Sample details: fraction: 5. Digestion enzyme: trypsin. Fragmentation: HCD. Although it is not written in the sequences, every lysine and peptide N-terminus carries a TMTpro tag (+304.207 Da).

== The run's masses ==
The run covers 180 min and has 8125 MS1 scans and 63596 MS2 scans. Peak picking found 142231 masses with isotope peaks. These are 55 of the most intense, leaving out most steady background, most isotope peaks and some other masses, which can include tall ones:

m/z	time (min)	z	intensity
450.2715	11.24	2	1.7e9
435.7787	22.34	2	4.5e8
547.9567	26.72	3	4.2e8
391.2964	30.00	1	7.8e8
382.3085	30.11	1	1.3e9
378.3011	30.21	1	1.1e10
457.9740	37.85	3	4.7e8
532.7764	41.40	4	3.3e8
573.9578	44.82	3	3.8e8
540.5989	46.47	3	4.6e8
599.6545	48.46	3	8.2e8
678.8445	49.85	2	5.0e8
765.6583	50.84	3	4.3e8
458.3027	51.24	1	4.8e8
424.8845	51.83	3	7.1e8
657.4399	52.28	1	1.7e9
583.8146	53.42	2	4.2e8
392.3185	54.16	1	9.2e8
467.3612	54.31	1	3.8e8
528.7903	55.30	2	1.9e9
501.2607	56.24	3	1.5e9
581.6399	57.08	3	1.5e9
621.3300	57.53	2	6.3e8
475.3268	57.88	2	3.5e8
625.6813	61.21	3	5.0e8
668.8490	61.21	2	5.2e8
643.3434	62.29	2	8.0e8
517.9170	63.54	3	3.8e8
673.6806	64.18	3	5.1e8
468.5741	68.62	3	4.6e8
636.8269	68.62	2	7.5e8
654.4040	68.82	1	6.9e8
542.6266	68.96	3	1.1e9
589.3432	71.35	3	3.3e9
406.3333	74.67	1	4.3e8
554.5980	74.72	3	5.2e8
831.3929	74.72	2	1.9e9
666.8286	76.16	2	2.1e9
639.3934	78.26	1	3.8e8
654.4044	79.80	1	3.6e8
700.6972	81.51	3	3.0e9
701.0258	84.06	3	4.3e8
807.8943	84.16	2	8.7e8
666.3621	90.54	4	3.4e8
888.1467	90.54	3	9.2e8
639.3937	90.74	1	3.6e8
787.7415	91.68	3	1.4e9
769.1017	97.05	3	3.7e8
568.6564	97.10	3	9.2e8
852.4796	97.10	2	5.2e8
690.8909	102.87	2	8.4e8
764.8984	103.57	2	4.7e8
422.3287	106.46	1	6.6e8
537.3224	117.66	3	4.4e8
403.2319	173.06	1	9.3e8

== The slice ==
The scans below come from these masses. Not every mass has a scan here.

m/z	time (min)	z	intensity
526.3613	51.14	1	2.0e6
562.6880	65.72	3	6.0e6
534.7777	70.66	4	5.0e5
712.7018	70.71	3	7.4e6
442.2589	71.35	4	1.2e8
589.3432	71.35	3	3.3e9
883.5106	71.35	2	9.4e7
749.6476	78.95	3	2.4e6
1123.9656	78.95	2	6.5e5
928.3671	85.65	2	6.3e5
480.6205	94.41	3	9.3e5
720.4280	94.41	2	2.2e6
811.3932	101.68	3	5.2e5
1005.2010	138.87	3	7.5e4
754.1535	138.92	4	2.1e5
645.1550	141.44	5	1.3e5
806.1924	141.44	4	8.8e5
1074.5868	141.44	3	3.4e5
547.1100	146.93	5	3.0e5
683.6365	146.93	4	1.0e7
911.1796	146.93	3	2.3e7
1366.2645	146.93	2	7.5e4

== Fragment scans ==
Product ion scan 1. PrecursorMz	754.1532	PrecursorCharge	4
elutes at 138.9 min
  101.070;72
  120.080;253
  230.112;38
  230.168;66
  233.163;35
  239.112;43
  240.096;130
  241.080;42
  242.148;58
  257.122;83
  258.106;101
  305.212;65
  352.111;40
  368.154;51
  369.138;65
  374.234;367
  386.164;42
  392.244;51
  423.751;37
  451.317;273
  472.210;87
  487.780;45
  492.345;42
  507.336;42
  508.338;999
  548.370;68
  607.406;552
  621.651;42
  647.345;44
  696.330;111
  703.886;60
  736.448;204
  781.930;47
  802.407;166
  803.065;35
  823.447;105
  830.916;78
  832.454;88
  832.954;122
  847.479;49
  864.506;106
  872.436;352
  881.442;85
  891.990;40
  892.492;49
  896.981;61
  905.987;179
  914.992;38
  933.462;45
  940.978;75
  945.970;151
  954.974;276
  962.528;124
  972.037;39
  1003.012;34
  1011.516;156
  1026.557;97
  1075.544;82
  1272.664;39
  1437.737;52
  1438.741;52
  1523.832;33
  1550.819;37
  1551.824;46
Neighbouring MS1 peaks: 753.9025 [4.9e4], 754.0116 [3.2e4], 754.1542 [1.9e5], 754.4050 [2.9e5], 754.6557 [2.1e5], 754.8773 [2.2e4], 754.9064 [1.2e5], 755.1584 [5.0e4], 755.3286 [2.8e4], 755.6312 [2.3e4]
Annotation: y1 +K (451.32), y2 +G (508.34), y3 +V (607.41), y4 +E (736.45), y5 +Q (864.51), b1 +S[+79.9663] (472.21), b10++ (696.33), b12++ +LV (802.41), b13++ +G (830.92), b14++ +T (881.44), b15++ +F (954.97), b16++ +I (1011.52), b17++ +Q (1075.54), y5-NH3 (847.48), y5-H2O++ (423.75), y6-H2O++ (487.78), b10-H3PO4++ (647.35), b11-H3PO4++ (703.89), b13-H3PO4++ (781.93), b14-H3PO4++ (832.45), b14-H2O++ (872.44), b15-H3PO4++ (905.99), b15-H2O++ (945.97), b16-H3PO4++ (962.53), b16-NH3++ (1003.01), b17-H3PO4++ (1026.56), QE-CO internal (230.11), QE-H2O internal (240.10), IQ internal (242.15), QQ internal (257.12), QE internal (258.11), QQE-H2O internal (368.15), QQE internal (386.16), immonium Q (101.07), immonium F (120.08), intact tag (305.21), b14-H3PO4++ isotope (832.95)
Matches:
1) S[+79.9663]PPGSARPQELVGTFIQQEVGK 0.90

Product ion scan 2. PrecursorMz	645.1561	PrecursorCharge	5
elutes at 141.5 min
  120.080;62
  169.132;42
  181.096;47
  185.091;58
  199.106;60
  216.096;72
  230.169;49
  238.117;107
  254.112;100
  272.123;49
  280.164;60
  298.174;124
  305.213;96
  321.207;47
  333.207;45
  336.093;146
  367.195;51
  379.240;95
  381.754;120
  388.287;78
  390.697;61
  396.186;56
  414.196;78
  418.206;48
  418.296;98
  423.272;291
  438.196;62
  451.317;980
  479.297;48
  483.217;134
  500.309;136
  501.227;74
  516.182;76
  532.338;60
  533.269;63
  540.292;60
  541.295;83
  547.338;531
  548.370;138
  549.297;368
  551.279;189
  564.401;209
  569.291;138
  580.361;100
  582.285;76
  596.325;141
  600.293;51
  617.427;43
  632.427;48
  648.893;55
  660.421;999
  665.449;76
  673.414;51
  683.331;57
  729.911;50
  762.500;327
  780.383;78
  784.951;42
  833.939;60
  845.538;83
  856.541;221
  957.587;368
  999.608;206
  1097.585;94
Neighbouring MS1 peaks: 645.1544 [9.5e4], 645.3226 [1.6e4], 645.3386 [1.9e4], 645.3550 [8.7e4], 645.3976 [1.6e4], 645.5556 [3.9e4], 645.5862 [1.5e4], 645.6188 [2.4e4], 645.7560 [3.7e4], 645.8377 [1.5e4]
Annotation: y1 +K (451.32), y2 +L (564.40), y3 +T (665.45), y4 +P (762.50), y4++ (381.75), y7 +PGT[+79.9663] (1097.59), y7++ (549.30), b1 +I (418.30), b2 +E (547.34), b3 +I (660.42), b5 +PV (856.54), b6 +T (957.59), y5-H3PO4 (845.54), y5-H3PO4++ (423.27), y7-H3PO4 (999.61), y7-H3PO4++ (500.31), y7-H2O++ (540.29), y10-H3PO4++ (648.89), a3 (632.43), TP-H2O internal (181.10), PS internal (185.09), TP internal (199.11), SQ internal (216.10), PSS-H2O internal (254.11), PSS internal (272.12), PVT-H2O internal (280.16), PVT internal (298.17), PGT[+79.9663] internal (336.09), PTSQ internal (414.20), PTSQS internal (501.23), PSSPSI internal (569.29), PTSQSV internal (600.29), intact tag (305.21)
Matches:
1) IEIPVTPTSQSVPSSPSIPGT[+79.9663]PTLK 0.99

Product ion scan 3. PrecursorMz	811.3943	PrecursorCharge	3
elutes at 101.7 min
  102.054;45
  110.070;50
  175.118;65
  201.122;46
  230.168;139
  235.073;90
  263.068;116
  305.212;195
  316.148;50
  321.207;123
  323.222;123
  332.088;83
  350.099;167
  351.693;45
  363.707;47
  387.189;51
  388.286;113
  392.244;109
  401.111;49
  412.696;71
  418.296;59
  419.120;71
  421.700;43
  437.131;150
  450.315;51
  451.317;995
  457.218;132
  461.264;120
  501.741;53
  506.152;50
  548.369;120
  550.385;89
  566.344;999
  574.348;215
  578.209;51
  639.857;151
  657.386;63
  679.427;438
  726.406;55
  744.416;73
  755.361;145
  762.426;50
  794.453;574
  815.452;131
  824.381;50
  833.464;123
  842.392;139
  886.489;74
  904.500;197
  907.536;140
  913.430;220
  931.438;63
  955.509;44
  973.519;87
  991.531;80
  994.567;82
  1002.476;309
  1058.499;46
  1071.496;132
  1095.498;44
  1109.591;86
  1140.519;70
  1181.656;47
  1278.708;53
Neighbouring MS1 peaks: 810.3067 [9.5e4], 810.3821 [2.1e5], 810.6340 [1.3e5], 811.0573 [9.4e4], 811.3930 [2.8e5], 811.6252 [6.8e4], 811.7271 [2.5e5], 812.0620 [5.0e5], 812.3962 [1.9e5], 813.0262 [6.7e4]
Annotation: y1 +K (451.32), y2 +D (566.34), y3 +I (679.43), y4 +D (794.45), y5 +L (907.54), y6 +S (994.57), y7 +D (1109.59), b1 +S (392.24), b6 (931.44), b7 +A (1002.48), b2-H3PO4 (461.26), b3-H3PO4 (574.35), b4-H2O (755.36), b5-H3PO4 (762.43), b5-H2O (842.39), b6-H3PO4 (833.46), b6-H2O (913.43), b7-H3PO4 (904.50), b8-H3PO4 (991.53), b8-H2O (1071.50), SL internal (201.12), SM[+15.9949] internal (235.07), M[+15.9949]D internal (263.07), DSL internal (316.15), SM[+15.9949]D-H2O internal (332.09), SM[+15.9949]D internal (350.10), SSM[+15.9949]D internal (437.13), intact tag (305.21)
Matches:
1) SS[+79.9663]ITSAASSM[+15.9949]DSLDIDK 0.95

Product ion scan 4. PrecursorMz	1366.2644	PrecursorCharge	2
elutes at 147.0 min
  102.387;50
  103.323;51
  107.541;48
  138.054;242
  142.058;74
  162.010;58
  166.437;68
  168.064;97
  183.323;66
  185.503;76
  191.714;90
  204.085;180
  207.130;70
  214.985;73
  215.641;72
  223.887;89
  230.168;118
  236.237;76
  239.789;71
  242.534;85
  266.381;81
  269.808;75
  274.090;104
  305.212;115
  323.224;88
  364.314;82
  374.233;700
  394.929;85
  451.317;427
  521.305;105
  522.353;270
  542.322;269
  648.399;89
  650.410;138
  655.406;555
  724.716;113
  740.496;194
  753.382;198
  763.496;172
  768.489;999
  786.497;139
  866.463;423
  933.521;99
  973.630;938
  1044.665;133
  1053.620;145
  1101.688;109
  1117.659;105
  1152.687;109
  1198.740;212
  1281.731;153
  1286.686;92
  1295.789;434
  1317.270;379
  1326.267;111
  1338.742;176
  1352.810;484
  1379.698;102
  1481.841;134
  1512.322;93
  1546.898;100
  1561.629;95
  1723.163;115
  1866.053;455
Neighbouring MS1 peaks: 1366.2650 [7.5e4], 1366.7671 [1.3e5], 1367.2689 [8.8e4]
Annotation: y1 +K (451.32), y2 +A (522.35), y3 +Q (650.41), y4 +L (763.50), y6 +PL (973.63), y7 +A (1044.67), y8 +G (1101.69), y9 +P (1198.74), y10 +P (1295.79), y10++ (648.40), y11 +G (1352.81), y16 (1866.05), b4 (753.38), b5 +L (866.46), b10 (1379.70), b3-H3PO4 (542.32), b4-H3PO4 (655.41), b5-H3PO4 (768.49), b8-H3PO4 (1053.62), b9-H3PO4 (1152.69), b10-H3PO4 (1281.73), b11-H3PO4 (1338.74), precursor-H3PO4++ (1317.27), intact tag (305.21)
Matches:
1) S[+79.9663]PALLPSTVEGPPGAPLLQAK 0.99

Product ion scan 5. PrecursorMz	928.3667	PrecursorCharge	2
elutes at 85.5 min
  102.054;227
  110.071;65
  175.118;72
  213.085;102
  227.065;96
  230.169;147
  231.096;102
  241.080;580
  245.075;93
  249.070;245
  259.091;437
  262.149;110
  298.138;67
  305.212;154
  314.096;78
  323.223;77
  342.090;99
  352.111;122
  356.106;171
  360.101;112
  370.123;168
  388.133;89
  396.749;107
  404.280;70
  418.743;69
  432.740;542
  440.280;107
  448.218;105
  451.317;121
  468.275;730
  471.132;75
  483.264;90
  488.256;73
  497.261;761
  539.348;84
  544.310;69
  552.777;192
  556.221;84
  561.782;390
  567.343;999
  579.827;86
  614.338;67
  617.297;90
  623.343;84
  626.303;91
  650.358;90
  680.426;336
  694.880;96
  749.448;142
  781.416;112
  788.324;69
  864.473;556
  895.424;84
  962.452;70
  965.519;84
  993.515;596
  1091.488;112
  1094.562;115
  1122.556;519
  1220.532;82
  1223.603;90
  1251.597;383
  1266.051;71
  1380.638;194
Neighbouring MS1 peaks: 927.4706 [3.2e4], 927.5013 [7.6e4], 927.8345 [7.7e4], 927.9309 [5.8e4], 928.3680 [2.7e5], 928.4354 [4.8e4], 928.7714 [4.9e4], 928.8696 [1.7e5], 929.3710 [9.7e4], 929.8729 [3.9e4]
Annotation: y2 +DD (249.07), b1 +Y (468.28), b2 +V (567.34), b3 +I (680.43), b5 +S[+79.9663]D (962.45), b6 +E (1091.49), b7 +E (1220.53), y3-H2O (360.10), b4-H3PO4 (749.45), b5-H3PO4 (864.47), b6-H3PO4 (993.52), b7-H3PO4 (1122.56), b8-H3PO4 (1251.60), b9-H3PO4 (1380.64), a1 (440.28), a2 (539.35), DE-H2O internal (227.07), EE-CO internal (231.10), EE-H2O internal (241.08), DE internal (245.08), EE internal (259.09), EEE-H2O internal (370.12), EEE internal (388.13), immonium E (102.05), intact tag (305.21)
Matches:
1) YVIS[+79.9663]DEEEEEDD 0.99

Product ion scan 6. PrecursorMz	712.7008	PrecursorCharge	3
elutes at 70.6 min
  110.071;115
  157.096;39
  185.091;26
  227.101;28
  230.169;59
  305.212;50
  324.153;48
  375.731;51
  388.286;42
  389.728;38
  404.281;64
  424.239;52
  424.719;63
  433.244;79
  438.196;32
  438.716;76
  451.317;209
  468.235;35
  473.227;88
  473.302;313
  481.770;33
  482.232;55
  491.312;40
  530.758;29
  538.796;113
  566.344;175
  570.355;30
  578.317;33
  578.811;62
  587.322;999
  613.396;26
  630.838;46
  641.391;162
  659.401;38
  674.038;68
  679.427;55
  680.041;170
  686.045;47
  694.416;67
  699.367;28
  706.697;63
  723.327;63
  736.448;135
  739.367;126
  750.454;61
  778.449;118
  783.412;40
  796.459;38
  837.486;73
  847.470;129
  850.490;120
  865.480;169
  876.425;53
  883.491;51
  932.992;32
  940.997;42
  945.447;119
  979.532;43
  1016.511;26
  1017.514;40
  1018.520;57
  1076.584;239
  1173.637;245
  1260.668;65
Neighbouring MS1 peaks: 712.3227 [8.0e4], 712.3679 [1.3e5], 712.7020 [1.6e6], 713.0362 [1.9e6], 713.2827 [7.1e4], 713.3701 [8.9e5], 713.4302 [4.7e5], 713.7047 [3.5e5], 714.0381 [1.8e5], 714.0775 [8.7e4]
Annotation: y1 +K (451.32), y2 +D (566.34), y3 +L (679.43), y4 +G (736.45), y5 +N (850.49), y6 +E (979.53), y7 +P (1076.58), y7++ (538.80), y8 +P (1173.64), y8++ (587.32), y9 +S (1260.67), y9++ (630.84), y10++ +H (699.37), y12++ +PA (783.41), b1 +V (404.28), b4 +S[+79.9663]PA (739.37), b5 +H (876.43), b5++ (438.72), b6++ +S (482.23), b7++ +P (530.76), y8-H2O++ (578.32), y8-NH3++ (578.81), b2-H3PO4 (473.30), b3-H3PO4 (570.36), b4-H3PO4 (641.39), b5-H3PO4 (778.45), b5-H3PO4++ (389.73), b6-H3PO4 (865.48), b6-H2O (945.45), b6-H3PO4++ (433.24), b6-H2O++ (473.23), b7-H3PO4++ (481.77), precursor-H3PO4+++ (680.04), precursor-H2O+++ (706.70), SP-CO internal (157.10), SP internal (185.09), PE internal (227.10), PPE internal (324.15), PPEN internal (438.20), immonium H (110.07), intact tag (305.21)
Matches:
1) VS[+79.9663]PAHSPPENGLDK 0.98

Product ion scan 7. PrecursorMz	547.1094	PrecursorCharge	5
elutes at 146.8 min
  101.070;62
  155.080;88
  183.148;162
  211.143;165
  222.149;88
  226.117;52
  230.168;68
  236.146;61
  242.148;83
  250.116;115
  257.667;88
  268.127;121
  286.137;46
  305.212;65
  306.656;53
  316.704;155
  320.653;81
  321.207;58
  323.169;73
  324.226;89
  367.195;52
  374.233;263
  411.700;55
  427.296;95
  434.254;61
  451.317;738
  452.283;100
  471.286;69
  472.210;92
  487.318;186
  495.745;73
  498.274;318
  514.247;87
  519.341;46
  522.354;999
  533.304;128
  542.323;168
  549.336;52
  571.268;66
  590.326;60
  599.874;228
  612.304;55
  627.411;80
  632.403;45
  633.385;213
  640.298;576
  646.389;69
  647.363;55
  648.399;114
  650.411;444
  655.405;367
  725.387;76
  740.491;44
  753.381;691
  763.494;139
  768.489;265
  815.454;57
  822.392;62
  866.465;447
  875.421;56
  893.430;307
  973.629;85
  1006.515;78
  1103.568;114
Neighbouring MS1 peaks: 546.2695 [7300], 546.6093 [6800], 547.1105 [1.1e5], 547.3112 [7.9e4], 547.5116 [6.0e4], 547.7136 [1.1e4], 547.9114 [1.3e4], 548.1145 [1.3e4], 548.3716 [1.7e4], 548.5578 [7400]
Same neutral mass as scan 4, in a different charge state and at about the same time. The peaks in common include scan 4's b4, b5, y1, y2, y3, y4, y6 and y10++.
Annotation: y1 +K (451.32), y2 +A (522.35), y3 +Q (650.41), y4 +L (763.49), y6 +PL (973.63), y6++ (487.32), y9++ +PGA (599.87), y10++ +P (648.40), b1 +S[+79.9663] (472.21), b3 +PA (640.30), b4 +L (753.38), b5 +L (866.47), y3-H2O (632.40), y3-NH3 (633.39), b2-H3PO4 (471.29), b3-H3PO4 (542.32), b4-H3PO4 (655.41), b5-H3PO4 (768.49), a3 (612.30), a4 (725.39), GP internal (155.08), LP-CO internal (183.15), LP internal (211.14), PGA internal (226.12), LQ internal (242.15), PST-H2O internal (268.13), PST internal (286.14), PPGA internal (323.17), LLP internal (324.23), PLLQ internal (452.28), PSTVE internal (514.25), PPGAPL internal (533.30), PGAPLL internal (549.34), PSTVEG internal (571.27), immonium Q (101.07), intact tag (305.21)
Matches:
1) S[+79.9663]PALLPSTVEGPPGAPLLQAK 0.99

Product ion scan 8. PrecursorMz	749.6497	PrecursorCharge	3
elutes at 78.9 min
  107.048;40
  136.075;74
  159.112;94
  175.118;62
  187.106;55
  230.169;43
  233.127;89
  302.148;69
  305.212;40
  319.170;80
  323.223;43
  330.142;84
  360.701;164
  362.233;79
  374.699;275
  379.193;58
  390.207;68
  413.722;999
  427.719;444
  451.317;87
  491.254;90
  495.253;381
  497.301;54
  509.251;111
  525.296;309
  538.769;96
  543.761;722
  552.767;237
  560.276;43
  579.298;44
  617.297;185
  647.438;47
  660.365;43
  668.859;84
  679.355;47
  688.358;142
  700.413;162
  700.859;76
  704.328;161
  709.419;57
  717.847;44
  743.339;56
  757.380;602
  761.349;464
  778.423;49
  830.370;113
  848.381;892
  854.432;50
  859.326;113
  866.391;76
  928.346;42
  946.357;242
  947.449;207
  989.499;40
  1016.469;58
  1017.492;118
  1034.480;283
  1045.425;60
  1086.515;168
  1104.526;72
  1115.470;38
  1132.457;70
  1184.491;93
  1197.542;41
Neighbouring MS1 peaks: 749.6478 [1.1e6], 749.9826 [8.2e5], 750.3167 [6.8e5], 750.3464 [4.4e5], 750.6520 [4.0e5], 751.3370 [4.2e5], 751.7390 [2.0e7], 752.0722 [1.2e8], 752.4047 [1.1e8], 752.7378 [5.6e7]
Annotation: y1 +R (175.12), y3 +GS (319.17), y4 +A (390.21), y5 +T (491.25), y9 (859.33), y10 +S (946.36), y11 +V (1045.43), y12 +S (1132.46), b1 +G (362.23), b2 +Y (525.30), b3 +Y (688.36), b6 +S[+79.9663]PY (1115.47), y3-NH3 (302.15), y6-H3PO4 (560.28), y7-H3PO4 (617.30), y8-H3PO4 (704.33), y9-H3PO4 (761.35), y10-H3PO4 (848.38), y10-H2O (928.35), y11-H3PO4 (947.45), y12-H3PO4 (1034.48), y13-H3PO4 (1197.54), b4-H3PO4 (757.38), b5-H3PO4 (854.43), b6-H3PO4 (1017.49), b7-H3PO4 (1104.53), b7-H2O (1184.49), a2 (497.30), a3 (660.37), SV-CO internal (159.11), SV internal (187.11), immonium Y (136.08), intact tag (305.21)
Matches:
1) GYYS[+79.9663]PYSVSGSGS[+79.9663]TAGSR 0.95

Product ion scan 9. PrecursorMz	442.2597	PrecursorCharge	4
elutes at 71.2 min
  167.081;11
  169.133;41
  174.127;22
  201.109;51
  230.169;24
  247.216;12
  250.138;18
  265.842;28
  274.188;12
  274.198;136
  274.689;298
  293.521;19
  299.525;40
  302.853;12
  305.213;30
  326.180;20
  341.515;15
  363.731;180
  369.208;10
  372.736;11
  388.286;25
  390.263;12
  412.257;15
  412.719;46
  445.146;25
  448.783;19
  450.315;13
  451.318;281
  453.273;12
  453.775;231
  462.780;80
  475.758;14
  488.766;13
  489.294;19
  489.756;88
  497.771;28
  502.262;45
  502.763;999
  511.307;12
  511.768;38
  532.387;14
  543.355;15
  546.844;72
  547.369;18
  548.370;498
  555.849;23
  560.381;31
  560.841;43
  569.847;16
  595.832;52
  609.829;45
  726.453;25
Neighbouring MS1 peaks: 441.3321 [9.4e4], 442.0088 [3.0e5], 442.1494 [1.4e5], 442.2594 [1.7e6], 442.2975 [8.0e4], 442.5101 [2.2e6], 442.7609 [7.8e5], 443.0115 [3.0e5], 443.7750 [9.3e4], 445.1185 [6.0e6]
Annotation: y1 +K (451.32), y2 +P (548.37), y2++ (274.69), b2 +RV (560.38), b4++ +PS[+79.9663] (412.72), b6++ +PT (511.77), b8++ +PV (609.83), b2-NH3 (543.36), b4-H3PO4 (726.45), b4-H3PO4++ (363.73), b5-H3PO4++ (412.26), b6-H3PO4++ (462.78), b6-H2O++ (502.76), b7-H3PO4++ (511.31), b8-H3PO4++ (560.84), a2 (532.39), intact tag (305.21)
Matches:
1) RVPS[+79.9663]PTPVPK 0.95

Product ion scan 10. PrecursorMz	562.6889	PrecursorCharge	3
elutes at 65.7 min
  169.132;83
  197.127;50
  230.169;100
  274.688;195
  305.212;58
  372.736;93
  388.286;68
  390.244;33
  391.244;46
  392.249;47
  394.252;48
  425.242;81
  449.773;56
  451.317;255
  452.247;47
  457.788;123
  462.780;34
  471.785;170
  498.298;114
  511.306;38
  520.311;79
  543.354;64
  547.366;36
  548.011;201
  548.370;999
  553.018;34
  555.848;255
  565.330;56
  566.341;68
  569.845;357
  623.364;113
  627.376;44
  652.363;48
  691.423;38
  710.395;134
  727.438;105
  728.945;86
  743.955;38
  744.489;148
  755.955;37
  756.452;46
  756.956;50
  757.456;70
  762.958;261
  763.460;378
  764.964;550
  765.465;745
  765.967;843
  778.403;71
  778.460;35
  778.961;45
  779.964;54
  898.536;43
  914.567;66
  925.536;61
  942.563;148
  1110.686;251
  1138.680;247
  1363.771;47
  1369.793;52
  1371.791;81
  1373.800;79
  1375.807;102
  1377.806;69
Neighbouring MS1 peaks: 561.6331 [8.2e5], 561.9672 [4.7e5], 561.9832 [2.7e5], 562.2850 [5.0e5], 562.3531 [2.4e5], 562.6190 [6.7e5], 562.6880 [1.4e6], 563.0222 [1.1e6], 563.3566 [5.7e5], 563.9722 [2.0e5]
Relative to scan 9, the neutral mass is about 79.96 Da lighter. Recurring here: that scan's y1, y2 and y2++. Shifted by that mass, divided by the ion's charge: scan 9's b4++ to 372.74, b6++ to 471.79, b8++ to 569.85.
Annotation: y1 +K (451.32), y2 +P (548.37), y2++ (274.69), y4 +PV (744.49), b4++ (372.74), b6 +PT (942.56), b6++ (471.79), b7++ +P (520.31), b8 +V (1138.68), b8++ (569.85), b2-NH3 (543.35), b4-NH3 (727.44), b6-NH3 (925.54), b6-H2O++ (462.78), b7-H2O++ (511.31), a6 (914.57), a8 (1110.69), intact tag (305.21)
Matches:
1) RVPSPTPVPK 0.98

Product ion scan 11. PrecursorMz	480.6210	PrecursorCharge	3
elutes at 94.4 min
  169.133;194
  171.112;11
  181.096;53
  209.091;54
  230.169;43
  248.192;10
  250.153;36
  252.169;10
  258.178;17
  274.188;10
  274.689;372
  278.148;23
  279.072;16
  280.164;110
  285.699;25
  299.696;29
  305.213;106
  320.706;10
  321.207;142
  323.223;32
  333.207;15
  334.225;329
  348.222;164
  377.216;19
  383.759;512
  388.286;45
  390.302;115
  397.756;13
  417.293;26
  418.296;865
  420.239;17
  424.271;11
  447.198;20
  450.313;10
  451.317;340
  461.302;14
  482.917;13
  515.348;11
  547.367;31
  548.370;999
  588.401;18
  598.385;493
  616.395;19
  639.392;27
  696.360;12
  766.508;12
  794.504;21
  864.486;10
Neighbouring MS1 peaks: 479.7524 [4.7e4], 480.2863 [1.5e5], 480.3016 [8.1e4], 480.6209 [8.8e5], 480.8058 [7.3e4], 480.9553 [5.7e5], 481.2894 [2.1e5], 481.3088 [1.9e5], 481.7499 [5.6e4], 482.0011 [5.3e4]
Annotation: y1 +K (451.32), y2 +P (548.37), y2++ (274.69), b1 +I (418.30), b2 +P (515.35), b3 +T[+79.9663] (696.36), b3-H3PO4 (598.39), b5-H3PO4 (794.50), a1 (390.30), PT[+79.9663] internal (279.07), intact tag (305.21)
Matches:
1) IPT[+79.9663]PVPK 0.98

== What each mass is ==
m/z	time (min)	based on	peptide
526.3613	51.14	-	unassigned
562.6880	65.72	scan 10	RVPSPTPVPK
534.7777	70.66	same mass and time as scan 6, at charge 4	VS[+79.9663]PAHSPPENGLDK
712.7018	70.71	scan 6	VS[+79.9663]PAHSPPENGLDK
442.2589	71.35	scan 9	RVPS[+79.9663]PTPVPK
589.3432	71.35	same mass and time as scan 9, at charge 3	RVPS[+79.9663]PTPVPK
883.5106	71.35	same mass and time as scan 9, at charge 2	RVPS[+79.9663]PTPVPK
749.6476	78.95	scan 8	GYYS[+79.9663]PYSVSGSGS[+79.9663]TAGSR
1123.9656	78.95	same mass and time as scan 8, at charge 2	GYYS[+79.9663]PYSVSGSGS[+79.9663]TAGSR
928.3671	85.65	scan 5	YVIS[+79.9663]DEEEEEDD
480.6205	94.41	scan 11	IPT[+79.9663]PVPK
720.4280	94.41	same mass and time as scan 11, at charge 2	IPT[+79.9663]PVPK
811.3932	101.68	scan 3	SS[+79.9663]ITSAASSM[+15.9949]DSLDIDK
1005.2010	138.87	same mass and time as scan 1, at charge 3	S[+79.9663]PPGSARPQELVGTFIQQEVGK
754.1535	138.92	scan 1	S[+79.9663]PPGSARPQELVGTFIQQEVGK
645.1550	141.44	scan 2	IEIPVTPTSQSVPSSPSIPGT[+79.9663]PTLK
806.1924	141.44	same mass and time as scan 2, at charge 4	IEIPVTPTSQSVPSSPSIPGT[+79.9663]PTLK
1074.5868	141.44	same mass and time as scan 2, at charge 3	IEIPVTPTSQSVPSSPSIPGT[+79.9663]PTLK
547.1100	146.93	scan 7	S[+79.9663]PALLPSTVEGPPGAPLLQAK
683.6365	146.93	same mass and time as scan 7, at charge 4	S[+79.9663]PALLPSTVEGPPGAPLLQAK
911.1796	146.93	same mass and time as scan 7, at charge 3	S[+79.9663]PALLPSTVEGPPGAPLLQAK
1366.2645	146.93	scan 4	S[+79.9663]PALLPSTVEGPPGAPLLQAK